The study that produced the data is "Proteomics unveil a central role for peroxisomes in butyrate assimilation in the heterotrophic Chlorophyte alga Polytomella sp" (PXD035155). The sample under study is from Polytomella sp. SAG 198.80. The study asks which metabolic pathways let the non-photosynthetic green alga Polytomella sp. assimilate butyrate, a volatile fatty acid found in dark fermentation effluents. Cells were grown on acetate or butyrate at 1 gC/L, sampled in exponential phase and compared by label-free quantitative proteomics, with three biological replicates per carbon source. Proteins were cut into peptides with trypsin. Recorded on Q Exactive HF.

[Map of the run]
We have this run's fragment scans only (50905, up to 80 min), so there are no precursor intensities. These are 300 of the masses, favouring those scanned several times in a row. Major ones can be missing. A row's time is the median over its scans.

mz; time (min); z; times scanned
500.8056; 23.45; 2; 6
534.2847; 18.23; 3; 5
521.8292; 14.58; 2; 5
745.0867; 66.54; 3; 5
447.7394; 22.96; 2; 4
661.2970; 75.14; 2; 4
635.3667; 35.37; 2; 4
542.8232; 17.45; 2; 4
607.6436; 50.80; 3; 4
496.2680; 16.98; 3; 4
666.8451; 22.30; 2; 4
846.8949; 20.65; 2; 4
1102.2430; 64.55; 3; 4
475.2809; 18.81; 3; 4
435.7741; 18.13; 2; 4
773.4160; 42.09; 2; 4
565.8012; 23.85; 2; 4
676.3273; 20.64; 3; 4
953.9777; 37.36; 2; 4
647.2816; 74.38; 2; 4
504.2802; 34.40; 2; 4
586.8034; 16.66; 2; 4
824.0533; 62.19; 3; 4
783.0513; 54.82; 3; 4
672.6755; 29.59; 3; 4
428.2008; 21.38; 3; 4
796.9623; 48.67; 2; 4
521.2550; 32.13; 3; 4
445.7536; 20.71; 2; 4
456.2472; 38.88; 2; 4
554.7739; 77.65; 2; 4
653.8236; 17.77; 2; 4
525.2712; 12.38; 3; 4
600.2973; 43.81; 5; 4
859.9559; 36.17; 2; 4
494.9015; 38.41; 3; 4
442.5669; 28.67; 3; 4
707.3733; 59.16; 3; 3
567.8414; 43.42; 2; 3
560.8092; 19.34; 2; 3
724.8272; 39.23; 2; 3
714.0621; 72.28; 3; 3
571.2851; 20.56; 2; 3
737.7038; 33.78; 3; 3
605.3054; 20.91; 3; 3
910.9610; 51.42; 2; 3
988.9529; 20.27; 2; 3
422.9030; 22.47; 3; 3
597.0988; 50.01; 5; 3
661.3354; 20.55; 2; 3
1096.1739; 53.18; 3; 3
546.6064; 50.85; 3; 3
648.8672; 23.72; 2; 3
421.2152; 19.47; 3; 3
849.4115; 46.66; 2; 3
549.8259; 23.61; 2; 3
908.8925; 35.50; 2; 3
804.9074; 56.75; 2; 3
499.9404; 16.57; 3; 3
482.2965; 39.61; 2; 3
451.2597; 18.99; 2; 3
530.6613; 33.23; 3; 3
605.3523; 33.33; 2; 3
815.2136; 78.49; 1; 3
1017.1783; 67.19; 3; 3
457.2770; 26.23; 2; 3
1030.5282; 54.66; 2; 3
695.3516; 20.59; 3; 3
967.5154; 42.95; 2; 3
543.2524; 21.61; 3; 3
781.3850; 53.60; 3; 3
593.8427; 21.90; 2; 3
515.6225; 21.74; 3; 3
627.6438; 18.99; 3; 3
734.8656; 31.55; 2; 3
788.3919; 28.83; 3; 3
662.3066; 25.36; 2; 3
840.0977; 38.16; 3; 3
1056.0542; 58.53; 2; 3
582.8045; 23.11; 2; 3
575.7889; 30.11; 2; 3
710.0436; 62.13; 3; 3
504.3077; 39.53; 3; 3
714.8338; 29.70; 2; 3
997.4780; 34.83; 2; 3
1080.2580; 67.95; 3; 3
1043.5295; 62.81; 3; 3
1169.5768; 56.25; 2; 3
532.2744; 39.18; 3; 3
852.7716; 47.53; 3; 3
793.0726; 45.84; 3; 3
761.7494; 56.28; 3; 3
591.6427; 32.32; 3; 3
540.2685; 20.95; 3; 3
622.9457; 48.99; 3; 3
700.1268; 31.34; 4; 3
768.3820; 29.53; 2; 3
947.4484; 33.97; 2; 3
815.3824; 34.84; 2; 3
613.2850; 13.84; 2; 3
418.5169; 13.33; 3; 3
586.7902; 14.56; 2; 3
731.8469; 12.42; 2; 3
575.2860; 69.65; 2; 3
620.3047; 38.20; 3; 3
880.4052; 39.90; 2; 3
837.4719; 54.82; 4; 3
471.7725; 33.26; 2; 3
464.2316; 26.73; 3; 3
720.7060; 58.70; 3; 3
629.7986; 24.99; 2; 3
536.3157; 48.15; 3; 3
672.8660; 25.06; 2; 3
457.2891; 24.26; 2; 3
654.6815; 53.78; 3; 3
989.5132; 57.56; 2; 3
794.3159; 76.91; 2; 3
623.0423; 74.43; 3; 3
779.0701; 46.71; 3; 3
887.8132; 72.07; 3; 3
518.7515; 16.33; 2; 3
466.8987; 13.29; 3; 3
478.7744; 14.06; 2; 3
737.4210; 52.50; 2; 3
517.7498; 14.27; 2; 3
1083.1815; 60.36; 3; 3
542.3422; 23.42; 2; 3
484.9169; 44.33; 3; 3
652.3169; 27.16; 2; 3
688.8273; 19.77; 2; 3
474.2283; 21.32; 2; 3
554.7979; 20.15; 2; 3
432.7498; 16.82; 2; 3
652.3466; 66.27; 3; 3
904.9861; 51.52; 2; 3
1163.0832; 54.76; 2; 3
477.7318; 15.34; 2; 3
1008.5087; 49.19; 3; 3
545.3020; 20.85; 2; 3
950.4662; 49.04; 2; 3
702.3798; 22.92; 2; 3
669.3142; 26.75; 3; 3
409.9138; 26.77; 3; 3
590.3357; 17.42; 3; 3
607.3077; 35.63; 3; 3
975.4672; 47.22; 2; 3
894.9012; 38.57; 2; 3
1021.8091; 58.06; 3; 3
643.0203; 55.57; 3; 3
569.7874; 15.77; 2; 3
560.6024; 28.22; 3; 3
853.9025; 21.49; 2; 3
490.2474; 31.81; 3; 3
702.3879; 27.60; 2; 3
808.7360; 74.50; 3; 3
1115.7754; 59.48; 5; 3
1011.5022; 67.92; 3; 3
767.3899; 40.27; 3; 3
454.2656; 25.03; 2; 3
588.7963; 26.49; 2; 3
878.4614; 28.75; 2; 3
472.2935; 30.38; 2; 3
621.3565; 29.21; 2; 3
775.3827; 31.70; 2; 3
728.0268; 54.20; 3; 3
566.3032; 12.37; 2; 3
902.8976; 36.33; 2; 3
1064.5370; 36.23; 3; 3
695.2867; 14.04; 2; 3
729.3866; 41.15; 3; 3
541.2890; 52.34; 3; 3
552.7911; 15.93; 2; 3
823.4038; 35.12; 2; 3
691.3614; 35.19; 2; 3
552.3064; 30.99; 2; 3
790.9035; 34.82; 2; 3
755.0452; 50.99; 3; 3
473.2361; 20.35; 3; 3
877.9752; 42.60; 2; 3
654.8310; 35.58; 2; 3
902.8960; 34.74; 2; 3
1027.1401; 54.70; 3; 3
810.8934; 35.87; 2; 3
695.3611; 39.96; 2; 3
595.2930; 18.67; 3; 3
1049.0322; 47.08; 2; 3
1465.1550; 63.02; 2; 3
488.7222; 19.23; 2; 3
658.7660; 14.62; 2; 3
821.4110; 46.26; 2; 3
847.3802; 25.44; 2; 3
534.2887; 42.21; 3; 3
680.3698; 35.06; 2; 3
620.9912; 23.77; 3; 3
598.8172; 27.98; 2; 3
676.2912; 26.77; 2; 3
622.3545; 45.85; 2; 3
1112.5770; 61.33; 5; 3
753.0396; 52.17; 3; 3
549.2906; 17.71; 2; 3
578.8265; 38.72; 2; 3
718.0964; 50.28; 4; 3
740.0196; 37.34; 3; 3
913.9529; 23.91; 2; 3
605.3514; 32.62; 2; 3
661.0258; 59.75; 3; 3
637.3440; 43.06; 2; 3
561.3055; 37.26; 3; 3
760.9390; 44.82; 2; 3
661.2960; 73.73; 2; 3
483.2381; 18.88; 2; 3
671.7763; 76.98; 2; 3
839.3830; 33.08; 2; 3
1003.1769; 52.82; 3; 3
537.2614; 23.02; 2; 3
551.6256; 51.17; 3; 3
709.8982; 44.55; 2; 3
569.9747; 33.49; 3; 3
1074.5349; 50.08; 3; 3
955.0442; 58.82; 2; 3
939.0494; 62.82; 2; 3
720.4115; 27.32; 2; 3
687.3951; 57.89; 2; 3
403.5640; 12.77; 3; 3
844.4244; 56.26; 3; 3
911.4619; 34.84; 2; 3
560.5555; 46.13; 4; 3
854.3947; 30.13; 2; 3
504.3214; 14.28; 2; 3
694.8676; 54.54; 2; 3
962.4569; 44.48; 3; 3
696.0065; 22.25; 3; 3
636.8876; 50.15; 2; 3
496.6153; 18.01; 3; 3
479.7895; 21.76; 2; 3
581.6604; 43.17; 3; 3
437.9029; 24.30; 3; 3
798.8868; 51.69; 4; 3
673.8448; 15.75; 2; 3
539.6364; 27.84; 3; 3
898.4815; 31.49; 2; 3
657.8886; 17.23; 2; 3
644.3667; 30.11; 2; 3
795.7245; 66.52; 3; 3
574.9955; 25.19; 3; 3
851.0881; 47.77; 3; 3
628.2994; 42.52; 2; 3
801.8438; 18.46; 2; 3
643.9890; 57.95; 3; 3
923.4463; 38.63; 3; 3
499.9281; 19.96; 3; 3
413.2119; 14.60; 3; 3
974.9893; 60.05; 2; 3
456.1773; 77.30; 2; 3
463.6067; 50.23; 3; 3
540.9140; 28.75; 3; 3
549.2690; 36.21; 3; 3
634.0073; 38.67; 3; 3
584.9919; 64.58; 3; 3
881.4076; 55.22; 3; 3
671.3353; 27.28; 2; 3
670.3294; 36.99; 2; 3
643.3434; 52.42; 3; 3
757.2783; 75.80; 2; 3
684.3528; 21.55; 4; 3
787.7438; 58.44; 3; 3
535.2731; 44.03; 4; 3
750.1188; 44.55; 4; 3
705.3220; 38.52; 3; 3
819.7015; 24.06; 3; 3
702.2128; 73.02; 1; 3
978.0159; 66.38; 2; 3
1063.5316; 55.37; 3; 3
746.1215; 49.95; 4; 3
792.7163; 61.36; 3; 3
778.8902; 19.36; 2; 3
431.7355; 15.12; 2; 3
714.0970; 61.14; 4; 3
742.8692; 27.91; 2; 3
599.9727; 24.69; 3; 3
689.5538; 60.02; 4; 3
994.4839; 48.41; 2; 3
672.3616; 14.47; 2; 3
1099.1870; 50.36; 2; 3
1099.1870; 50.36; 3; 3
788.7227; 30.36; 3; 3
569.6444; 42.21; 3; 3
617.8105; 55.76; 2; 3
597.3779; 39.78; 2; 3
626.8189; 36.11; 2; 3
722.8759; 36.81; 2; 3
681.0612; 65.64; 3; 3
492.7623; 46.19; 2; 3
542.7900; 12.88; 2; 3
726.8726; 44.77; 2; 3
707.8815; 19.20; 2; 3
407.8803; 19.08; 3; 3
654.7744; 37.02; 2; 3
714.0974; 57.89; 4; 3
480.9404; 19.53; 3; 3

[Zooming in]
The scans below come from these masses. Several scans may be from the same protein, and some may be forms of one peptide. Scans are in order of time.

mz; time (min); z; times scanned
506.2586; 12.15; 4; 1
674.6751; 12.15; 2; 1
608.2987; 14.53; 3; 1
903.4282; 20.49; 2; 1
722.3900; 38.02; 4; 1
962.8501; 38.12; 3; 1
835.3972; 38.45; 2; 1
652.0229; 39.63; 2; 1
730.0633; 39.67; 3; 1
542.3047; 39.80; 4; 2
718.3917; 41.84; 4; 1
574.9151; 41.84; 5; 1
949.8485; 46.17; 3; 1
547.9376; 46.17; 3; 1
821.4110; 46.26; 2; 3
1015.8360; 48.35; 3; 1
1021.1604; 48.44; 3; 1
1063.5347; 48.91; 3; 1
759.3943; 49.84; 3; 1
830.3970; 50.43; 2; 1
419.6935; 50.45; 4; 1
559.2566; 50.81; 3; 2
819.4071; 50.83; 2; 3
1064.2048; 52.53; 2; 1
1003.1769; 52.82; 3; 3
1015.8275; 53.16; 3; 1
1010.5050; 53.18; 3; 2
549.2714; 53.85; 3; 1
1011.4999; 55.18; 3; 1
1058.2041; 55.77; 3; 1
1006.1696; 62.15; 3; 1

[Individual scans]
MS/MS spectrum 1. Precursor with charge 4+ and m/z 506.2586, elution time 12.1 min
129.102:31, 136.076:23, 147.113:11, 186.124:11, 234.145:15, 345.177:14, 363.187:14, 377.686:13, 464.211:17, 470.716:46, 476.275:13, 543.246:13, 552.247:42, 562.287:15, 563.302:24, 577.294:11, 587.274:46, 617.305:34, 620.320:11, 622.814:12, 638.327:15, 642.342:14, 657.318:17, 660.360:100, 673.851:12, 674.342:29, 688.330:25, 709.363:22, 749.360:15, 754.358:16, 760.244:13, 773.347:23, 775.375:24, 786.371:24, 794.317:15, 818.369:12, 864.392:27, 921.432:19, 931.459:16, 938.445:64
Proposed sequence: AKANSDAQLGKYDPSIESK - almost certain
Fragment assignments: y1-H2O at 129.102 | Imm-Y at 136.076 | y1 at 147.113 | internal-GK at 186.124 | y2 at 234.145 | y3-H2O at 345.177 | y3 at 363.187 | internal-GKYD at 464.211 | y4 at 476.275 | y10²⁺ at 562.287 | y5 at 563.302 | b6 at 587.274 | y6-H2O at 642.342 | y6 at 660.360 | y12-H2O²⁺ at 673.851 | y12-NH3²⁺ at 674.342 | y13-H2O²⁺ at 709.363 | y7 at 775.375 | b8 at 786.371 | y8-NH3 at 921.432 | y8 at 938.445

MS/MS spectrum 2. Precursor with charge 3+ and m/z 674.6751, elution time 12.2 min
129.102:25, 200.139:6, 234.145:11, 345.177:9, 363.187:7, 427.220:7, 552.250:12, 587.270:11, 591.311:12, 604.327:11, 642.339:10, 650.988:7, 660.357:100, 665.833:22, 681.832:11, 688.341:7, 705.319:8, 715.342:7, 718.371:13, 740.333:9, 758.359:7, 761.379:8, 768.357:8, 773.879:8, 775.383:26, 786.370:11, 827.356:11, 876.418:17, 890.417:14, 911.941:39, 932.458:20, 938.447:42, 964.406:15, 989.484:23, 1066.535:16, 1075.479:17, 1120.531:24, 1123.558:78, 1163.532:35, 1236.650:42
The same neutral mass as scan 1, in a different charge state and at about the same time. Recurring here: scan 1's b6, b8, y2, y3, y6, y7 and y8.
Proposed sequence: AKANSDAQLGKYDPSIESK - almost certain
Fragment assignments: y1-H2O at 129.102 | b2 at 200.139 | y2 at 234.145 | y3-H2O at 345.177 | y3 at 363.187 | internal-PSIE at 427.220 | b6 at 587.270 | y6-H2O at 642.339 | y6 at 660.357 | b13²⁺ at 681.832 | y13²⁺ at 718.371 | y7-NH3 at 758.359 | b8-H2O at 768.357 | b15²⁺ at 773.879 | y7 at 775.383 | b8 at 786.370 | y16²⁺ at 876.418 | y17²⁺ at 911.941 | y8 at 938.447 | y9 at 1066.535 | y10 at 1123.558 | y11 at 1236.650

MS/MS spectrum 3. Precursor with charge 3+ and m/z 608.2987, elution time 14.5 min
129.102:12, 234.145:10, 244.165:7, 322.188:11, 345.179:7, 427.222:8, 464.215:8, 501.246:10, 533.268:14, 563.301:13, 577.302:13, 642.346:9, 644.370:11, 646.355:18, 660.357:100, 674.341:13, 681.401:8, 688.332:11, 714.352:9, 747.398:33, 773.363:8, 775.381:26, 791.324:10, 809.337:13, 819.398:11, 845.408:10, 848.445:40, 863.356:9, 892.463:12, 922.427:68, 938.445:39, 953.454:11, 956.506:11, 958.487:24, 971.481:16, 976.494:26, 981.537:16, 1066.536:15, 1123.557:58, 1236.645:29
Compared with scan 2, this peptide measures about 199.13 Da lighter. The peaks in common include scan 2's y2, y6, y7, y8, y9, y10 and y11.
Proposed sequence: ANSDAQLGKYDPSIESK - almost certain
Fragment assignments: y1-H2O at 129.102 | y2 at 234.145 | y3-H2O at 345.179 | internal-GKYD at 464.215 | y5 at 563.301 | y6-H2O at 642.346 | y6 at 660.357 | y12-NH3²⁺ at 674.341 | y7 at 775.381 | y15²⁺ at 819.398 | y8 at 938.445 | y9 at 1066.536 | y10 at 1123.557 | y11 at 1236.645

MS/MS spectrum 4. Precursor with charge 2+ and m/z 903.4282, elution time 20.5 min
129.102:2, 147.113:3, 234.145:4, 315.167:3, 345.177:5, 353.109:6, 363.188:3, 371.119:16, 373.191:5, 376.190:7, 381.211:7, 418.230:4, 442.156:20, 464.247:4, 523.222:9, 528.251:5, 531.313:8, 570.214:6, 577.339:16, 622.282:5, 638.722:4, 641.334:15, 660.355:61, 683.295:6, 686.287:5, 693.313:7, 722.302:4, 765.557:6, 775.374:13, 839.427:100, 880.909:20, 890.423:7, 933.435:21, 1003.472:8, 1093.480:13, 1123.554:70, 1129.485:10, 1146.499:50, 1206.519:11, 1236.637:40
Relative to scan 3, this peptide measures about 17.03 Da lighter. Shared peaks include scan 3's y2, y6, y7, y10 and y11.
Proposed sequence: AN(-17.03)SDAQLGKYDPSIESK - more likely than not
Fragment assignments: y1-H2O at 129.102 | y1 at 147.113 | y2 at 234.145 | y3-H2O at 345.177 | b4-H2O at 353.109 | y3 at 363.188 | b4 at 371.119 | b5 at 442.156 | b6 at 570.214 | b12²⁺ at 622.282 | y6 at 660.355 | b7 at 683.295 | b8-H2O at 722.302 | y7 at 775.374 | y10 at 1123.554 | b11-NH3 at 1129.485 | b11 at 1146.499 | y11 at 1236.637

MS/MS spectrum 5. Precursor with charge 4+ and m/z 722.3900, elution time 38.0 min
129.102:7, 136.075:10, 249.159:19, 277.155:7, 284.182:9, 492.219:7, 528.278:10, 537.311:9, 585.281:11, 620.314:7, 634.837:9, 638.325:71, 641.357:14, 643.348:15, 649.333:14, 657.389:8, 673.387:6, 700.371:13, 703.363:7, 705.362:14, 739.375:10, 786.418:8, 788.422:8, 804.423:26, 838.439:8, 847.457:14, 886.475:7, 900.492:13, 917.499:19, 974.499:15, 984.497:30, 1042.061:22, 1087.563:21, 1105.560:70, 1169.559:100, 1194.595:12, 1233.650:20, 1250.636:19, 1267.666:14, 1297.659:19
Proposed sequence: YLADNKVIFEGILLKPSM(+15.99)VTPGAEHK - highly likely
Fragment assignments: y1-H2O at 129.102 | Imm-Y at 136.075 | a2 at 249.159 | b2 at 277.155 | internal-PGAEH at 492.219 | y11²⁺ at 585.281 | y6-H2O at 620.314 | y6 at 638.325 | y12²⁺ at 649.333 | b6 at 705.362 | y7 at 739.375 | b7-H2O at 786.418 | b7 at 804.423 | y8 at 838.439 | y16²⁺ at 847.457 | b8-NH3 at 900.492 | b8 at 917.499 | y19²⁺ at 1042.061 | y11-CH4SO at 1105.560 | y11 at 1169.559 | y12-CH4SO at 1233.650 | b11 at 1250.636 | y12 at 1297.659

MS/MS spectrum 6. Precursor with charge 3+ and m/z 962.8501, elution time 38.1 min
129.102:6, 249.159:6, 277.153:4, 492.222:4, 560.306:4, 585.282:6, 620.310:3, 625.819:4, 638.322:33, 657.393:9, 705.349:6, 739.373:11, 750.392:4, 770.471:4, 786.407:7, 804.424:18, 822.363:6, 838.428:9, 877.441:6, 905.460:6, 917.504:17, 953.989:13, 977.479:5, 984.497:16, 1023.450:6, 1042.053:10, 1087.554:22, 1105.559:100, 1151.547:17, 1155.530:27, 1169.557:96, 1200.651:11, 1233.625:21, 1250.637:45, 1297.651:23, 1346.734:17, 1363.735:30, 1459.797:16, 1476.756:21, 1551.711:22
The same neutral mass as scan 5, in a different charge state and at about the same time. The peaks in common include scan 5's b11, y6, y7, y8, y11, y11²⁺, y12 and y19²⁺.
Proposed sequence: YLADNKVIFEGILLKPSM(+15.99)VTPGAEHK - highly likely
Fragment assignments: y1-H2O at 129.102 | a2 at 249.159 | b2 at 277.153 | y11²⁺ at 585.282 | y6-H2O at 620.310 | b11²⁺ at 625.819 | y6 at 638.322 | b6 at 705.349 | y7 at 739.373 | b7-H2O at 786.407 | b7 at 804.424 | y8 at 838.428 | b8 at 917.504 | y19²⁺ at 1042.053 | y11-CH4SO at 1105.559 | y11-H2O at 1151.547 | y11 at 1169.557 | b11-NH3 at 1233.625 | b11 at 1250.637 | y12 at 1297.651 | y13-CH4SO at 1346.734 | b12 at 1363.735 | b13-NH3 at 1459.797

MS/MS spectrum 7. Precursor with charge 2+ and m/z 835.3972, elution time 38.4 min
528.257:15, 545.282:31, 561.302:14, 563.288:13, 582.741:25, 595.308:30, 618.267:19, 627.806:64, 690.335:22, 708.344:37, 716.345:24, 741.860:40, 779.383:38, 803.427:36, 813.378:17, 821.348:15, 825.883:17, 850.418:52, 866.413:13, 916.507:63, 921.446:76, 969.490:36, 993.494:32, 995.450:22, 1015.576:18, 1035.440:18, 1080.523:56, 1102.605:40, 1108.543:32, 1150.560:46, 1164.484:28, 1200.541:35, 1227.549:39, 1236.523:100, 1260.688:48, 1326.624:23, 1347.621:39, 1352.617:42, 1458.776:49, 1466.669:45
Proposed sequence: TLEVAEDVW(+31.99)AETFK - about even
Fragment assignments: y5 at 595.308 | y6 at 813.378 | y10 at 1227.549 | y11 at 1326.624

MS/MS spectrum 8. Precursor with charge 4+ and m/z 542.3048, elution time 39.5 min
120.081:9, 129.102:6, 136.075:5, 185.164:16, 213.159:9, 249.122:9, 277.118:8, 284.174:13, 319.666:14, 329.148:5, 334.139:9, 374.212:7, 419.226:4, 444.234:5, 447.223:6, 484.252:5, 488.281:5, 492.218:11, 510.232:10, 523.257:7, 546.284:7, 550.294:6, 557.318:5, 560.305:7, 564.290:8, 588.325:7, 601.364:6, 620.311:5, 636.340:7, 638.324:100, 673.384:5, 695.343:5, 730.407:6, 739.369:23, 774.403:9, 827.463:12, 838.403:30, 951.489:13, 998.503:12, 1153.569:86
Proposed sequence: VIFEGILLKPSMVTPGAEHK - highly likely
Fragment assignments: Imm-F at 120.081 | y1-H2O at 129.102 | a2 at 185.164 | b2 at 213.159 | internal-FE-CO at 249.122 | internal-FE at 277.118 | y2 at 284.174 | y6²⁺ at 319.666 | internal-FEG at 334.139 | internal-IFEG at 447.223 | y4 at 484.252 | internal-PGAEH at 492.218 | y5-H2O at 523.257 | b5 at 546.284 | y6-H2O at 620.311 | y6 at 638.324 | y7 at 739.369 | y11 at 1153.569

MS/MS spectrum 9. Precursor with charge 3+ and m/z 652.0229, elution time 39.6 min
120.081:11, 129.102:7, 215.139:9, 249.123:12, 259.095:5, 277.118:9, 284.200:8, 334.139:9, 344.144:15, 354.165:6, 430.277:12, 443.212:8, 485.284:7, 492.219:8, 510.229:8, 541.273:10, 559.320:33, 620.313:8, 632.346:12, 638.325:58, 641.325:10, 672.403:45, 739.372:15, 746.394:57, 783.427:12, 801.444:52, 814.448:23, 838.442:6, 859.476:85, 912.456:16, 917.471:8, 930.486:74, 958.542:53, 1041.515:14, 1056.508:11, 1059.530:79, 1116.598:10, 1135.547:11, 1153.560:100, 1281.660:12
Compared with scan 8, the neutral mass is about 212.14 Da lighter. The peaks in common include that scan's y6, y7 and y11. Shifted by that mass: that scan's b5 to 334.139 (b3 here).
Proposed sequence: FEGILLKPSMVTPGAEHK - almost certain
Fragment assignments: Imm-F at 120.081 | y1-H2O at 129.102 | a2 at 249.123 | b2 at 277.118 | b3 at 334.139 | internal-PGAEH at 492.219 | y5 at 541.273 | y6-H2O at 620.313 | y6 at 638.325 | y12²⁺ at 641.325 | y7 at 739.372 | y8 at 838.442 | y10 at 1056.508 | b10 at 1116.598 | y11-H2O at 1135.547 | y11 at 1153.560 | y12 at 1281.660

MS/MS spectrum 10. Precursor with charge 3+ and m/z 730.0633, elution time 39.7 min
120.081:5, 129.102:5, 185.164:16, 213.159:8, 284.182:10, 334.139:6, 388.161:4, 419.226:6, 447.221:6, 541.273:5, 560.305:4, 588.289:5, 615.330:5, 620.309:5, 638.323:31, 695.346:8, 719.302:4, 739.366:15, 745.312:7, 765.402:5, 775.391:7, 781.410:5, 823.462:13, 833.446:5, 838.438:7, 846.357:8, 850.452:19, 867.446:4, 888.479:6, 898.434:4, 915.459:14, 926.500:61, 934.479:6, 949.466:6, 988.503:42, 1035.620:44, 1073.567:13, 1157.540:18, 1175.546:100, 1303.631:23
Proposed sequence: unassigned

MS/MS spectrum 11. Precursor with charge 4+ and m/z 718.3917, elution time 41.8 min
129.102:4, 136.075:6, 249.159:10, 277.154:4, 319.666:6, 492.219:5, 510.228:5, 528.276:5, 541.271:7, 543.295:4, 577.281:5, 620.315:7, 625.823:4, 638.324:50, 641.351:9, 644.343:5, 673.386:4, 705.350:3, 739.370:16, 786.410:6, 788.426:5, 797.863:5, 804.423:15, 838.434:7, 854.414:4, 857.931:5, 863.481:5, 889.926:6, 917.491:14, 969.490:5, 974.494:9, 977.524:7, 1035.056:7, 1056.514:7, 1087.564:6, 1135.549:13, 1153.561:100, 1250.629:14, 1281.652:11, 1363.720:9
Against scan 6, this peptide measures about 15.99 Da lighter. The peaks in common include scan 6's b6, b7, b11, b11²⁺, b12, y6, y7 and y8. Moved by the same mass, divided by the ion's charge: that scan's y11 to 1153.561, y11²⁺ to 577.281, y12 to 1281.652.
Proposed sequence: YLADNKVIFEGILLKPSMVTPGAEHK - almost certain
Fragment assignments: y1-H2O at 129.102 | Imm-Y at 136.075 | a2 at 249.159 | b2 at 277.154 | y6²⁺ at 319.666 | internal-PGAEH at 492.219 | y5 at 541.271 | y11²⁺ at 577.281 | y6-H2O at 620.315 | b11²⁺ at 625.823 | y6 at 638.324 | b6 at 705.350 | y7 at 739.370 | b7-H2O at 786.410 | b7 at 804.423 | y8 at 838.434 | y18²⁺ at 977.524 | y10 at 1056.514 | y11-H2O at 1135.549 | y11 at 1153.561 | b11 at 1250.629 | y12 at 1281.652 | b12 at 1363.720

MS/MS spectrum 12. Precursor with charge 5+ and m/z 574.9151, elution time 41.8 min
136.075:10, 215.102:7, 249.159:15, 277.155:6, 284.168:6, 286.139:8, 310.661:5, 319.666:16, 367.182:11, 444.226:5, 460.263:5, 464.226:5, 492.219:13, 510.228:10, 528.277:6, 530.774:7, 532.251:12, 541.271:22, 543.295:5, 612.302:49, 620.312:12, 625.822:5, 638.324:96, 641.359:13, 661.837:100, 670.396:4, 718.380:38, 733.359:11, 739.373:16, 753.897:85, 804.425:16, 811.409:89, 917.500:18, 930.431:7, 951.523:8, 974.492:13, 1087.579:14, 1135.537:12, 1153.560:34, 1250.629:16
Same neutral mass as scan 11, in a different charge state and at about the same time. Recurring here: scan 11's b7, b11, b11²⁺, y5, y6, y6²⁺, y7 and y11.
Proposed sequence: YLADNKVIFEGILLKPSMVTPGAEHK - highly likely
Fragment assignments: Imm-Y at 136.075 | a2 at 249.159 | b2 at 277.155 | y2 at 284.168 | y6-H2O²⁺ at 310.661 | y6²⁺ at 319.666 | internal-KPSM at 444.226 | internal-PGAEH at 492.219 | y5 at 541.271 | y6-H2O at 620.312 | b11²⁺ at 625.822 | y6 at 638.324 | y7 at 739.373 | b7 at 804.425 | b8 at 917.500 | b17²⁺ at 951.523 | y11-H2O at 1135.537 | y11 at 1153.560 | b11 at 1250.629

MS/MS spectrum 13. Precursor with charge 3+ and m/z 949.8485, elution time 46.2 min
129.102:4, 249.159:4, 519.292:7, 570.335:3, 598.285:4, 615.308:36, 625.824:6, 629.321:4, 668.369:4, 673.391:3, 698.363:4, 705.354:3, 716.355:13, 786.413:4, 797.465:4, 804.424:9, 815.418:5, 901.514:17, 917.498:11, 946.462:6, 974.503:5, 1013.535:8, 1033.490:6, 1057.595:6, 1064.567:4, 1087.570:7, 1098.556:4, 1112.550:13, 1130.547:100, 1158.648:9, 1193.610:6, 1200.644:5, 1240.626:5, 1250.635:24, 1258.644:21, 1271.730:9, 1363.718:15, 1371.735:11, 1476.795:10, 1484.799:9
Proposed sequence: YLADNKVLFEGILLKPSMVTPGAENK - almost certain
Fragment assignments: y1-H2O at 129.102 | a2 at 249.159 | y6-NH3 at 598.285 | y6 at 615.308 | b11²⁺ at 625.824 | b6 at 705.354 | y7 at 716.355 | b7-H2O at 786.413 | b7 at 804.424 | y8 at 815.418 | b8 at 917.498 | y9 at 946.462 | y10 at 1033.490 | b19-H2O²⁺ at 1057.595 | b9 at 1064.567 | y11-H2O at 1112.550 | y11 at 1130.547 | b10 at 1193.610 | y12-H2O at 1240.626 | b11 at 1250.635 | y12 at 1258.644 | b12 at 1363.718 | y13 at 1371.735 | b13 at 1476.795 | y14 at 1484.799

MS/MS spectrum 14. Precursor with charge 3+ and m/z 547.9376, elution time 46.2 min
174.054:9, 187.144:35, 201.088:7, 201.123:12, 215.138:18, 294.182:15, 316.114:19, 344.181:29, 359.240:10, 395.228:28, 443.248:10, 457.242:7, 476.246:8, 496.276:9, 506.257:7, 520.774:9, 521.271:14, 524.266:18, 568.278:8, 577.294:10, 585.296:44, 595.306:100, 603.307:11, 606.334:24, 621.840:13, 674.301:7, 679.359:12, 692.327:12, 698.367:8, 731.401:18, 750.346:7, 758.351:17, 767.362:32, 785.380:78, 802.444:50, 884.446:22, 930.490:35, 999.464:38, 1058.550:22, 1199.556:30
Proposed sequence: TLEVAEDVW(+3.99)AETFK - highly likely
Fragment assignments: a2 at 187.144 | internal-AE at 201.088 | b2 at 215.138 | y2 at 294.182 | internal-AED at 316.114 | b3 at 344.181 | y3 at 395.228 | b4 at 443.248 | b5-H2O at 496.276 | y4-H2O at 506.257 | y4 at 524.266 | y5-H2O at 577.294 | y5 at 595.306 | b7 at 758.351 | y6-H2O at 767.362 | y6 at 785.380 | y7 at 884.446 | y8 at 999.464 | y10 at 1199.556

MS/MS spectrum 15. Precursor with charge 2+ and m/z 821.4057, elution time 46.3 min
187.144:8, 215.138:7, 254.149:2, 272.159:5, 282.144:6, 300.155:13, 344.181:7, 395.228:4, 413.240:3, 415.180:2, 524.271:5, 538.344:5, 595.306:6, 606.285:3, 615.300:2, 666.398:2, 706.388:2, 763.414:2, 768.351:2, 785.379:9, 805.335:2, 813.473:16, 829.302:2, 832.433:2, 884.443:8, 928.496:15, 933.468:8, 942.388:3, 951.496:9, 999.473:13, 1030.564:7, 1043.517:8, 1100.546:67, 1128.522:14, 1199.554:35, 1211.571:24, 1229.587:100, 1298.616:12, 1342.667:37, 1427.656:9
The same neutral mass as scan 14, in a different charge state and at about the same time. Recurring here: that scan's b3, y3, y4, y5, y6, y7, y8 and y10.
Proposed sequence: TLEVAEDVW(+3.99)AETFK - highly likely
Fragment assignments: a2 at 187.144 | b2 at 215.138 | internal-EVA-H2O at 282.144 | internal-EVA at 300.155 | b3 at 344.181 | y3 at 395.228 | internal-LEVA at 413.240 | internal-VAED at 415.180 | y4 at 524.271 | y5 at 595.306 | y6-NH3 at 768.351 | y6 at 785.379 | y7 at 884.443 | y8 at 999.473 | y9 at 1128.522 | y10 at 1199.554 | y11 at 1298.616 | y12 at 1427.656

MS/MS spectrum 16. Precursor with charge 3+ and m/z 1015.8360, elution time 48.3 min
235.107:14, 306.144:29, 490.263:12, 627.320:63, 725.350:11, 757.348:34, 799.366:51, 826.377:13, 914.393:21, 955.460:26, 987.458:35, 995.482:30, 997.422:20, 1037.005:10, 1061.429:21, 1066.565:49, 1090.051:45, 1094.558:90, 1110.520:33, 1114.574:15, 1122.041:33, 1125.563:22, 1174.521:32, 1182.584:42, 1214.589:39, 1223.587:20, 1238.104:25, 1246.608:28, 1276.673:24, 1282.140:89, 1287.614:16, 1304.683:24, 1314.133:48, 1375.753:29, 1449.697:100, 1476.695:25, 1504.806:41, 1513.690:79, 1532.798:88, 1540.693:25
Proposed sequence: YAAIAQNAGLVPIVEPEILM(+15.99)DGDHSIDR + a sodium ion in place of a proton (+21.982 Da) (site open) - highly likely
Fragment assignments: b2 at 235.107 | b3 at 306.144 | b5 at 490.263 | y5 at 627.320 | y13-CH4SO²⁺ at 725.350 | y13²⁺ at 757.348 | y7 at 799.366 | y8 at 914.393 | y17-CH4SO²⁺ at 955.460 | y17²⁺ at 987.458 | y18²⁺ at 1037.005 | y9 at 1061.429 | y20-CH4SO²⁺ at 1090.051 | y10-CH4SO at 1110.520 | y20²⁺ at 1122.041 | y10 at 1174.521 | y22-CH4SO²⁺ at 1182.584 | y22²⁺ at 1214.589 | y24-CH4SO²⁺ at 1282.140 | y11 at 1287.614 | y24²⁺ at 1314.133 | y13-CH4SO at 1449.697 | a15 at 1504.806 | y13 at 1513.690 | b15 at 1532.798

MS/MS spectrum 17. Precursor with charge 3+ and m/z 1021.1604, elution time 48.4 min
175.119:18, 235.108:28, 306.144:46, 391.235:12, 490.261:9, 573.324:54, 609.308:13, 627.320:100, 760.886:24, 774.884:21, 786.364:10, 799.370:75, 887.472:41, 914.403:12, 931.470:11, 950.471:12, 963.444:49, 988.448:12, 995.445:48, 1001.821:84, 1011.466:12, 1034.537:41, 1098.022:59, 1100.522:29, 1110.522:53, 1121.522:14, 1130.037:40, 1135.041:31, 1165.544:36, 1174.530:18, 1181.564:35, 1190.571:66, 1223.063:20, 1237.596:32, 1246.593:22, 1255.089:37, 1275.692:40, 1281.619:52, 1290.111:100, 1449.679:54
Proposed sequence: YAAIAQNAGLVPIVEPEILM(+15.99)DGDHSIDR with a potassium ion in place of a proton (+37.956 Da) (unlocalised) - about even
Fragment assignments: y1 at 175.119 | b2 at 235.108 | b3 at 306.144 | b5 at 490.261 | y5-H2O at 609.308 | y5 at 627.320 | b8-NH3 at 786.364 | y7 at 799.370 | y8 at 914.403 | y17²⁺ at 995.445 | y10-CH4SO at 1110.522 | y20-NH3²⁺ at 1121.522 | y20²⁺ at 1130.037 | y21²⁺ at 1165.544 | y10 at 1174.530 | y27²⁺ at 1449.679

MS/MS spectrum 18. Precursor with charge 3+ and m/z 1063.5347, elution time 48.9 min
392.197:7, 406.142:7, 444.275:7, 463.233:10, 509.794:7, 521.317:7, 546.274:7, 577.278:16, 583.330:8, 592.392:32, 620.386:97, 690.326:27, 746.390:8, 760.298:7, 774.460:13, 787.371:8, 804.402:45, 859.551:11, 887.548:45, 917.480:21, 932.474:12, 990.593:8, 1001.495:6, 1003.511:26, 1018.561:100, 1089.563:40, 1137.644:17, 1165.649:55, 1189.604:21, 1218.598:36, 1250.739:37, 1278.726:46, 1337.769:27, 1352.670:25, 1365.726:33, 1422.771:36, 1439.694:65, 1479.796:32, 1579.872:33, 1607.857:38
Proposed sequence: RVPPAVPGIMFLSGGQSEM(+15.99)EATLNLNAMNK - almost certain
Fragment assignments: y3 at 392.197 | b9²⁺ at 444.275 | y4 at 463.233 | b10²⁺ at 509.794 | b5 at 521.317 | internal-PGIMF at 546.274 | y5 at 577.278 | b11²⁺ at 583.330 | a6 at 592.392 | b6 at 620.386 | b8 at 774.460 | y7-NH3 at 787.371 | y7 at 804.402 | a9 at 859.551 | b9 at 887.548 | y8 at 917.480 | y9-NH3 at 1001.495 | y10 at 1089.563 | b11 at 1165.649 | y11 at 1218.598 | a12 at 1250.739 | b12 at 1278.726 | b14 at 1422.771 | b15 at 1479.796 | a16 at 1579.872 | b16 at 1607.857

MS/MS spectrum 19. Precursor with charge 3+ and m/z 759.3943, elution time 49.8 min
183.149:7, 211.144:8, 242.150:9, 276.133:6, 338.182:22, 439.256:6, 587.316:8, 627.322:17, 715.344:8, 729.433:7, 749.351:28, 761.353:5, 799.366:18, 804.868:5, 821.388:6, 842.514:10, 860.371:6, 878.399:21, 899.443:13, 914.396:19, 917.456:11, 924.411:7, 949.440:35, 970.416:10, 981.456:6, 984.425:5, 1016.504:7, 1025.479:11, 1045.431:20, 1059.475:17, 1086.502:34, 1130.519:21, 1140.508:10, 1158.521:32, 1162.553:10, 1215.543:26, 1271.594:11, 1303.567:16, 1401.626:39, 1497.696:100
Relative to scan 16, this peptide measures about 769.33 Da lighter. The peaks in common include that scan's y5, y7 and y8.
Proposed sequence: AGLVPIVEPEILMDGDHSIDR - highly likely
Fragment assignments: internal-PI-CO at 183.149 | internal-PI at 211.144 | b3 at 242.150 | internal-HSI at 338.182 | internal-PIVE at 439.256 | y5 at 627.322 | y13²⁺ at 749.351 | y7 at 799.366 | y14-H2O²⁺ at 804.868 | y8 at 914.396 | y9 at 1045.431 | y10-H2O at 1140.508 | y10 at 1158.521 | y11 at 1271.594 | y13 at 1497.696

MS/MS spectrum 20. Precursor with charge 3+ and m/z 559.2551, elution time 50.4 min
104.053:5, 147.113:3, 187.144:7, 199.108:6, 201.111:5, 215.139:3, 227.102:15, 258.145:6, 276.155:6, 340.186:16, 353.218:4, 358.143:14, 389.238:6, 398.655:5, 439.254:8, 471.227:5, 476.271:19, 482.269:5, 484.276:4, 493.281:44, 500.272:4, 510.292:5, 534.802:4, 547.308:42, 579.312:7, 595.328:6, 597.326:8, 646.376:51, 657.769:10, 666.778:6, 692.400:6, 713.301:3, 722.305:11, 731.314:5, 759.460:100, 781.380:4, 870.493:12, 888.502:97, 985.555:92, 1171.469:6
Proposed sequence: no confident match

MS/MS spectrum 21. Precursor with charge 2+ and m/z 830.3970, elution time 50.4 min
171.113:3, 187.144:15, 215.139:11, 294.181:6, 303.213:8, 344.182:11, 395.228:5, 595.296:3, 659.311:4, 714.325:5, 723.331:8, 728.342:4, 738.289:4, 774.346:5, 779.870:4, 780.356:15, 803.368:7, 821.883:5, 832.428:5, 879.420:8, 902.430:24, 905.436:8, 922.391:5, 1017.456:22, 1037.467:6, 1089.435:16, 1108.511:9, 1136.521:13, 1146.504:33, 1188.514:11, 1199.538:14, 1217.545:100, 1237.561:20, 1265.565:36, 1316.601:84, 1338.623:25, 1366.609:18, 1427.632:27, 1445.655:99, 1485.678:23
Relative to scan 15, the neutral mass is about 17.98 Da heavier. The peaks in common include that scan's b2, b3 and y3. Shifted by that mass: scan 15's y6 to 803.368, y7 to 902.430, y8 to 1017.456, y9 to 1146.504, y10 to 1217.545.
Proposed sequence: TLEVAEDVWAETFK with a sodium ion in place of a proton (+21.982 Da); the site is not settled - highly likely
Fragment assignments: internal-VA at 171.113 | a2 at 187.144 | b2 at 215.139 | y2 at 294.181 | b3 at 344.182 | y3 at 395.228 | y12-H2O²⁺ at 714.325 | y12²⁺ at 723.331 | y13²⁺ at 779.870 | y6 at 803.368 | p-NH3²⁺ at 821.883 | y7 at 902.430 | y8 at 1017.456 | y9 at 1146.504 | y10-H2O at 1199.538 | y10 at 1217.545 | a11 at 1237.561 | b11 at 1265.565 | y11 at 1316.601 | a12 at 1338.623 | b12 at 1366.609 | y12-H2O at 1427.632 | y12 at 1445.655

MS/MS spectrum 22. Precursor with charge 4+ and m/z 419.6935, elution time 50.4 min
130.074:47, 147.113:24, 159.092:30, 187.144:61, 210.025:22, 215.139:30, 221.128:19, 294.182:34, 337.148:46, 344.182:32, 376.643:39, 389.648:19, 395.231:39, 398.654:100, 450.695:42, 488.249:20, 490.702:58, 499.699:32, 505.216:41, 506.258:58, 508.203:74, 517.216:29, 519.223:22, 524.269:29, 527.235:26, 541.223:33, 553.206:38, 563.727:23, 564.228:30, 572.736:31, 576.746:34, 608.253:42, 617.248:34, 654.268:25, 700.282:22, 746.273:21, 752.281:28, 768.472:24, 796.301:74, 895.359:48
Compared with scan 21, the neutral mass is about 15.97 Da heavier. Recurring here: that scan's b2, b3, y2 and y3.
Proposed sequence: TLEVAEDVWAETFK with a calcium ion in place of two protons (+37.947 Da); the site is not settled - highly likely
Fragment assignments: y1 at 147.113 | Imm-W at 159.092 | a2 at 187.144 | b2 at 215.139 | y2 at 294.182 | b3 at 344.182 | y3 at 395.231 | y4-H2O at 506.258 | y8-H2O²⁺ at 508.203 | y8²⁺ at 517.216 | y4 at 524.269 | y9-H2O²⁺ at 572.736 | y10-H2O²⁺ at 608.253 | y10²⁺ at 617.248 | b7 at 796.301 | b8 at 895.359

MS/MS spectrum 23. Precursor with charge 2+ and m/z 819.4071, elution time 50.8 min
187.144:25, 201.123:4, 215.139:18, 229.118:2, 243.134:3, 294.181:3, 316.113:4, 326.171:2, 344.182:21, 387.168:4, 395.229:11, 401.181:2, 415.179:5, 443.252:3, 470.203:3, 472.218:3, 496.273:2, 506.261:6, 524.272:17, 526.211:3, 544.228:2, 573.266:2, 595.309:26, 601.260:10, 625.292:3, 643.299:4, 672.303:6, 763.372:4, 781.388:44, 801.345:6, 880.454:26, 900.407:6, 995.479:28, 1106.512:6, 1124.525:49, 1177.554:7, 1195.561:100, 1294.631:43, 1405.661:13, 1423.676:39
Compared with scan 14, this peptide measures about 3.99 Da lighter. Recurring here: scan 14's b2, b3, b4, y2, y3, y4 and y5. Shifted by that mass: scan 14's y6 to 781.388, y7 to 880.454, y8 to 995.479, y10 to 1195.561.
Proposed sequence: TLEVAEDVWAETFK - almost certain
Fragment assignments: a2 at 187.144 | internal-EV-CO at 201.123 | b2 at 215.139 | internal-EV at 229.118 | internal-LE at 243.134 | y2 at 294.181 | internal-AED at 316.113 | b3-H2O at 326.171 | b3 at 344.182 | internal-WAE at 387.168 | y3 at 395.229 | internal-DVW at 401.181 | internal-VAED at 415.179 | b4 at 443.252 | internal-DVWA at 472.218 | b5-H2O at 496.273 | y4-H2O at 506.261 | y4 at 524.272 | y5 at 595.309 | y6-H2O at 763.372 | y6 at 781.388 | y7 at 880.454 | y8 at 995.479 | y9-H2O at 1106.512 | y9 at 1124.525 | y10-H2O at 1177.554 | y10 at 1195.561 | y11 at 1294.631 | y12-H2O at 1405.661 | y12 at 1423.676

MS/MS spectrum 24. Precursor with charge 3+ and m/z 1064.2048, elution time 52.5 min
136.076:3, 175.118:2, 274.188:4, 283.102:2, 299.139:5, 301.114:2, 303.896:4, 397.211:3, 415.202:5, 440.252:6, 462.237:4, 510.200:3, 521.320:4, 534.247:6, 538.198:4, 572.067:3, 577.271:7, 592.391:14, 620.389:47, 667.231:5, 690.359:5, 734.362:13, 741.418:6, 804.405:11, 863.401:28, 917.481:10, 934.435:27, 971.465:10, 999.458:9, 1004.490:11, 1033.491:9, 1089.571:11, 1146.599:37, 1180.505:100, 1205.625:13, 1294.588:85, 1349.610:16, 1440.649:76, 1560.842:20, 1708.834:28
Proposed sequence: RVPPAVPGIM(+15.99)FLSGGQSEMEATLNLNAMNK picked at isotope +2 - more likely than not; RVPPAVPGIMFLSGGQSEM(+15.99)EATLNLNAMNK picked at isotope +2 - less likely
The doubt is over which residue is modified.
Fragment assignments for the first candidate: b5 at 521.320 | y5 at 577.271 | a6 at 592.391 | b6 at 620.389 | y6 at 690.359 | y7 at 804.405 | y8 at 917.481 | y19²⁺ at 1004.490 | y10 at 1089.571

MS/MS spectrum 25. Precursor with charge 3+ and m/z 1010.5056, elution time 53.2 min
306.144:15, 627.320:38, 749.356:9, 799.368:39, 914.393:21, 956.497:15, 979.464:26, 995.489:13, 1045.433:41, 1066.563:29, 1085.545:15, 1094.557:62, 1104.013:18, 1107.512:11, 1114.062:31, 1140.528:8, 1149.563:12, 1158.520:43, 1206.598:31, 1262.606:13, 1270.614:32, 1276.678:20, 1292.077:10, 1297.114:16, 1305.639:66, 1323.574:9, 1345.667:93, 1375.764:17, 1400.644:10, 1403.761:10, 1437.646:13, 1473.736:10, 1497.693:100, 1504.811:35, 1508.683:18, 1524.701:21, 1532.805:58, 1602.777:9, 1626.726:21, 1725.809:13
Proposed sequence: no reliable match

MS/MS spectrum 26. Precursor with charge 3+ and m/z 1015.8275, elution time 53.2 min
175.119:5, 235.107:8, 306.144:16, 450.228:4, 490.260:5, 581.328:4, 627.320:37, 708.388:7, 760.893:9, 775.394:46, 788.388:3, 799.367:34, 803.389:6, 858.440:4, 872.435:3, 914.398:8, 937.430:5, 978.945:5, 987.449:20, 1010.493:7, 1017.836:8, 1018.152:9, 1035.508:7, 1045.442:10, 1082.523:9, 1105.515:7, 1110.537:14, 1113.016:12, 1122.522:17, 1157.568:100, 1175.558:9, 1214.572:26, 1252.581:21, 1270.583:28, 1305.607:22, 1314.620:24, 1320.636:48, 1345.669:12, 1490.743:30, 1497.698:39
Proposed sequence: YAAIAQNAGLVPIVEPEILMDGDHSIDR plus a potassium ion in place of a proton (+37.956 Da), site not determined - about even
Fragment assignments: y1 at 175.119 | b2 at 235.107 | b3 at 306.144 | b5 at 490.260 | y5 at 627.320 | y7 at 799.367 | b8 at 803.389 | y8 at 914.398 | y17-NH3²⁺ at 978.945 | y17²⁺ at 987.449 | y9 at 1045.442 | y20-H2O²⁺ at 1113.016 | y21²⁺ at 1157.568 | y22²⁺ at 1214.572 | y24-NH3²⁺ at 1305.607 | y13 at 1497.698

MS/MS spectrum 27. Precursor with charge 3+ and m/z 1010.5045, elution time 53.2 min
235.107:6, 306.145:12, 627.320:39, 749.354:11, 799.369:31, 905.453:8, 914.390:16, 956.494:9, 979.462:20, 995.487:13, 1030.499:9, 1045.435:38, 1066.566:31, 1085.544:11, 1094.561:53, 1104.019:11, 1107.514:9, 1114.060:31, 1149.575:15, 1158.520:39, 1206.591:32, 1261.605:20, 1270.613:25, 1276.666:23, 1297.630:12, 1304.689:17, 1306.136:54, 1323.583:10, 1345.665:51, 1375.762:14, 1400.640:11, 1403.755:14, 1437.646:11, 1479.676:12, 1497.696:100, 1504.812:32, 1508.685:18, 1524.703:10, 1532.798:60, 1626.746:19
Proposed sequence: no confident match

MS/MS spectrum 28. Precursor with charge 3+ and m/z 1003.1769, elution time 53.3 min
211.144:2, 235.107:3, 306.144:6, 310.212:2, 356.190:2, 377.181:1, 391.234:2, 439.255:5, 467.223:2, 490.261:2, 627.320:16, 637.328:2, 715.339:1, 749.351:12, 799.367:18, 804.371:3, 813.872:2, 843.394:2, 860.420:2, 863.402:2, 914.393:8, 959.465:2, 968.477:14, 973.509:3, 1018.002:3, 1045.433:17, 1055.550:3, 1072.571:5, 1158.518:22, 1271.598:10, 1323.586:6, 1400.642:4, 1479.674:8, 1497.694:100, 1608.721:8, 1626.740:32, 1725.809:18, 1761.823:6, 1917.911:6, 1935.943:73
Compared with scan 19, the neutral mass is about 731.35 Da heavier. Recurring here: that scan's y5, y7, y8, y9, y10, y11, y13 and y13²⁺. Shifted by that mass: scan 19's b3 to 973.509 (b10 here).
Proposed sequence: YAAIAQNAGLVPIVEPEILMDGDHSIDR - almost certain
Fragment assignments: internal-PI at 211.144 | b2 at 235.107 | b3 at 306.144 | internal-LVP at 310.212 | internal-NAGL at 356.190 | internal-PIVE at 439.255 | b5 at 490.261 | y5 at 627.320 | b7-NH3 at 715.339 | y13²⁺ at 749.351 | y7 at 799.367 | y14²⁺ at 813.872 | b9-NH3 at 843.394 | b9 at 860.420 | y15²⁺ at 863.402 | y8 at 914.393 | y17-H2O²⁺ at 959.465 | y17²⁺ at 968.477 | b10 at 973.509 | y18²⁺ at 1018.002 | y9 at 1045.433 | b11-NH3 at 1055.550 | b11 at 1072.571 | y10 at 1158.518 | y11 at 1271.598 | y12 at 1400.642 | y13-H2O at 1479.674 | y13 at 1497.694 | y14-H2O at 1608.721 | y14 at 1626.740 | y15 at 1725.809 | y17 at 1935.943

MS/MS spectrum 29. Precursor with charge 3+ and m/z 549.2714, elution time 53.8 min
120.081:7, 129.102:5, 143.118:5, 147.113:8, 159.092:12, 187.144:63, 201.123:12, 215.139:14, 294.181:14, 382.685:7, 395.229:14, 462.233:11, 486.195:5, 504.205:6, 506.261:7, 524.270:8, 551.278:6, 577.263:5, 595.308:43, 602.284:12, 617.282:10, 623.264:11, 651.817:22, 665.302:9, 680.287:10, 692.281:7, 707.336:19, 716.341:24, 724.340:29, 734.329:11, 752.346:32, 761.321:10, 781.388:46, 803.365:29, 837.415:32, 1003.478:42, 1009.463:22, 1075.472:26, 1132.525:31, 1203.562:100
Proposed sequence: TLEVAESIWAETFK, carrying a sodium ion in place of a proton (+21.982 Da) at an undetermined site - highly likely
Fragment assignments: Imm-F at 120.081 | y1-H2O at 129.102 | y1 at 147.113 | Imm-W at 159.092 | a2 at 187.144 | internal-SI at 201.123 | b2 at 215.139 | y2 at 294.181 | y6-NH3²⁺ at 382.685 | y3 at 395.229 | y4-H2O at 506.261 | y4 at 524.270 | y5 at 595.308 | y10²⁺ at 602.284 | y11²⁺ at 651.817 | y12-H2O²⁺ at 707.336 | y12²⁺ at 716.341 | b7-H2O at 734.329 | b7 at 752.346 | y6 at 781.388 | y9 at 1132.525 | y10 at 1203.562

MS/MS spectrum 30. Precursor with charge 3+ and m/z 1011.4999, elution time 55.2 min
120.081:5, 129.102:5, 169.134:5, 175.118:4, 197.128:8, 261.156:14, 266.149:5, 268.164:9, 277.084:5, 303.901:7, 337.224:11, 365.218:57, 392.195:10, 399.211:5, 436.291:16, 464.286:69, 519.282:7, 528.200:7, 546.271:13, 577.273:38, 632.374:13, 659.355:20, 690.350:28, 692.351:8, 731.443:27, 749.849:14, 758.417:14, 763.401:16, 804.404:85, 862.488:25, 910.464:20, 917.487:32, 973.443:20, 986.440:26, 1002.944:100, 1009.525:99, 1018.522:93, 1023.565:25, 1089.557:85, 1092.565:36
Compared with scan 18, this peptide measures about 156.10 Da lighter. Shared peaks include scan 18's y3, y5, y7 and y8. Moved by the same mass: scan 18's b5 to 365.218 (b4 here), b6 to 464.286 (b5 here), b9 to 731.443 (b8 here).
Proposed sequence: VPPAVPGIMFLSGGQSEM(+15.99)EATLNLNAMNK - highly likely
Fragment assignments: Imm-F at 120.081 | y1-H2O at 129.102 | a2 at 169.134 | b2 at 197.128 | y2 at 261.156 | internal-PPA at 266.149 | internal-PAV at 268.164 | internal-EM(+15.99) at 277.084 | a4 at 337.224 | b4 at 365.218 | y3 at 392.195 | a5 at 436.291 | b5 at 464.286 | internal-PGIMF at 546.271 | y5 at 577.273 | internal-PGIMFL at 659.355 | b8 at 731.443 | y7 at 804.404 | b9 at 862.488 | y8 at 917.487 | y9 at 1018.522

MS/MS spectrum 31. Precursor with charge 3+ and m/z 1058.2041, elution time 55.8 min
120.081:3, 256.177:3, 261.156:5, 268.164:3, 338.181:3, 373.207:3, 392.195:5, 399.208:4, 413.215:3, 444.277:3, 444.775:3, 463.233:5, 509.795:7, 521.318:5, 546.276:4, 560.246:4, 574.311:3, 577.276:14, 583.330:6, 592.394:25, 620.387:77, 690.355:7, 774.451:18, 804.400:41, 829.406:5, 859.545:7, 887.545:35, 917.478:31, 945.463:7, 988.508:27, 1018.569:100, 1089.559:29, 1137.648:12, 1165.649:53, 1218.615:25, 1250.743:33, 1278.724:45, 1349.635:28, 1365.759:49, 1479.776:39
Against scan 18, the neutral mass is about 15.99 Da lighter. Shared peaks include scan 18's b12, y3, y4, y5, y7, y8, y10 and y11.
Proposed sequence: RVPPAVPGIMFLSGGQSEMEATLNLNAMNK - almost certain
Fragment assignments: b2-NH3²⁺ at 120.081 | b2 at 256.177 | y2 at 261.156 | internal-PAV at 268.164 | y3 at 392.195 | internal-PGIM at 399.208 | internal-NLNA at 413.215 | b9²⁺ at 444.277 | b9²⁺ M+1 at 444.775 | y4 at 463.233 | b10²⁺ at 509.795 | b5 at 521.318 | internal-PGIMF at 546.276 | y5-NH3 at 560.246 | y5 at 577.276 | b11²⁺ at 583.330 | a6 at 592.394 | b6 at 620.387 | y6 at 690.355 | b8 at 774.451 | y7 at 804.400 | a9 at 859.545 | b9 at 887.545 | y8 at 917.478 | b10 at 1018.569 | y10 at 1089.559 | b11 at 1165.649 | y11 at 1218.615 | a12 at 1250.743 | b12 at 1278.724 | y12 at 1349.635 | b13 at 1365.759

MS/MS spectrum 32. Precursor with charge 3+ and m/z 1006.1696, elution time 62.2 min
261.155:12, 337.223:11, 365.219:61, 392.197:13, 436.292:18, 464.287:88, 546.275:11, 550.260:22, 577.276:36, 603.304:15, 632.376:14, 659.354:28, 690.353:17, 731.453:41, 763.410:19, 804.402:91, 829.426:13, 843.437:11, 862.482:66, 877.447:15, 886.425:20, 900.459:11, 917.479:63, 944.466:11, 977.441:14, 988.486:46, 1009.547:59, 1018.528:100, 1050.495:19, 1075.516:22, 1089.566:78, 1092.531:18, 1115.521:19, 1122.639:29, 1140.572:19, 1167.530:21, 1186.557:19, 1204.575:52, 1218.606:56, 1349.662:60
Against scan 30, this peptide measures about 15.99 Da lighter. The peaks in common include that scan's b8, b9, y2, y3, y5, y7, y8 and y9.
Proposed sequence: VPPAVPGIMFLSGGQSEMEATLNLNAMNK - almost certain
Fragment assignments: y2 at 261.155 | a4 at 337.223 | b4 at 365.219 | y3 at 392.197 | a5 at 436.292 | b5 at 464.287 | internal-PGIMF at 546.275 | y5 at 577.276 | internal-PGIMFL at 659.354 | y6 at 690.353 | b8 at 731.453 | y7 at 804.402 | b9 at 862.482 | y8-NH3 at 900.459 | y8 at 917.479 | b10 at 1009.547 | y9 at 1018.528 | y10 at 1089.566 | b11 at 1122.639 | y11 at 1218.606 | y12 at 1349.662

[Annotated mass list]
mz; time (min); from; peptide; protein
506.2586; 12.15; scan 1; AKANSDAQLGKYDPSIESK; a variant or close relative of Fructose-bisphosphate aldolase (A0A7S0USX9)
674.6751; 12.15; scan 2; AKANSDAQLGKYDPSIESK; a variant or close relative of Fructose-bisphosphate aldolase (A0A7S0USX9)
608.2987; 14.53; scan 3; ANSDAQLGKYDPSIESK; a variant or close relative of Fructose-bisphosphate aldolase (A0A7S0USX9)
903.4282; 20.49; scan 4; AN(-17.03)SDAQLGKYDPSIESK (uncertain); a variant or close relative of Fructose-bisphosphate aldolase (A0A7S0USX9), if the peptide is right
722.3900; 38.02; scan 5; YLADNKVIFEGILLKPSM(+15.99)VTPGAEHK; a variant or close relative of Fructose-bisphosphate aldolase (A0A7S0USX9)
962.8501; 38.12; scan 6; YLADNKVIFEGILLKPSM(+15.99)VTPGAEHK; a variant or close relative of Fructose-bisphosphate aldolase (A0A7S0USX9)
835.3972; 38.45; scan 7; TLEVAEDVW(+31.99)AETFK (only a guess); Fructose-bisphosphate aldolase (A0A7S0USX9), if the peptide is right
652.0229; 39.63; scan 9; FEGILLKPSMVTPGAEHK; a variant or close relative of Fructose-bisphosphate aldolase (A0A7S0USX9)
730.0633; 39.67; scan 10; no label; -
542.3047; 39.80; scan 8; VIFEGILLKPSMVTPGAEHK; a variant or close relative of Fructose-bisphosphate aldolase (A0A7S0USX9)
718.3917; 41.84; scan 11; YLADNKVIFEGILLKPSMVTPGAEHK; a variant or close relative of Fructose-bisphosphate aldolase (A0A7S0USX9)
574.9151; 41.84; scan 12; YLADNKVIFEGILLKPSMVTPGAEHK; a variant or close relative of Fructose-bisphosphate aldolase (A0A7S0USX9)
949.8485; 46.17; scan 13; YLADNKVLFEGILLKPSMVTPGAENK; Fructose-bisphosphate aldolase (A0A7S0USX9)
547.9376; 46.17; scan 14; TLEVAEDVW(+3.99)AETFK; Fructose-bisphosphate aldolase (A0A7S0USX9)
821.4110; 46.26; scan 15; TLEVAEDVW(+3.99)AETFK; Fructose-bisphosphate aldolase (A0A7S0USX9)
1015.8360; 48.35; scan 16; YAAIAQNAGLVPIVEPEILM(+15.99)DGDHSIDR + a sodium ion in place of a proton (+21.982 Da) (site open); Fructose-bisphosphate aldolase (A0A7S0USX9)
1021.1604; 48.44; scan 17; YAAIAQNAGLVPIVEPEILM(+15.99)DGDHSIDR, carrying a potassium ion in place of a proton (+37.956 Da) at an undetermined site (only a guess); Fructose-bisphosphate aldolase (A0A7S0USX9), if the peptide is right
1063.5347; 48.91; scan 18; RVPPAVPGIMFLSGGQSEM(+15.99)EATLNLNAMNK; a variant or close relative of Fructose-bisphosphate aldolase (A0A7S0USX9)
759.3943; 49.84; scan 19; AGLVPIVEPEILMDGDHSIDR; Fructose-bisphosphate aldolase (A0A7S0USX9)
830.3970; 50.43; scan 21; TLEVAEDVWAETFK plus a sodium ion in place of a proton (+21.982 Da), site not determined; Fructose-bisphosphate aldolase (A0A7S0USX9)
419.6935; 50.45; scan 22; TLEVAEDVWAETFK with a calcium ion in place of two protons (+37.947 Da); the site is not settled; Fructose-bisphosphate aldolase (A0A7S0USX9)
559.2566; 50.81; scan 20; no label; -
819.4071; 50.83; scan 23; TLEVAEDVWAETFK; Fructose-bisphosphate aldolase (A0A7S0USX9)
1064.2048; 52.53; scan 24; RVPPAVPGIM(+15.99)FLSGGQSEMEATLNLNAMNK picked at isotope +2 (site uncertain); a variant or close relative of Fructose-bisphosphate aldolase (A0A7S0USX9)
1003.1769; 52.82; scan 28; YAAIAQNAGLVPIVEPEILMDGDHSIDR; Fructose-bisphosphate aldolase (A0A7S0USX9)
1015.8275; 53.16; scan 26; YAAIAQNAGLVPIVEPEILMDGDHSIDR plus a potassium ion in place of a proton (+37.956 Da), site not determined (only a guess); Fructose-bisphosphate aldolase (A0A7S0USX9), if the peptide is right
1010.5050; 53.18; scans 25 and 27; no label; -
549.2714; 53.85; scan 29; TLEVAESIWAETFK + a sodium ion in place of a proton (+21.982 Da) (site open); a variant or close relative of Fructose-bisphosphate aldolase (A0A7S0USX9)
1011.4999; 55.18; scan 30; VPPAVPGIMFLSGGQSEM(+15.99)EATLNLNAMNK; a variant or close relative of Fructose-bisphosphate aldolase (A0A7S0USX9)
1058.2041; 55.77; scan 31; RVPPAVPGIMFLSGGQSEMEATLNLNAMNK; a variant or close relative of Fructose-bisphosphate aldolase (A0A7S0USX9)
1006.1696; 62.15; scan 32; VPPAVPGIMFLSGGQSEMEATLNLNAMNK; a variant or close relative of Fructose-bisphosphate aldolase (A0A7S0USX9)

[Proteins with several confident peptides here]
- Scans 1, 2, 3, 5, 6, 8, 9, 11, 12, 13, 14, 15, 16, 18, 19, 21, 22, 23, 24, 28, 29, 30, 31 and 32: 12 peptides of Fructose-bisphosphate aldolase (PPAR00522_LOCUS4779, A0A7S0USX9, Polytomella parva) or of its close relatives. Scans 4, 7, 17 and 26 may belong here too.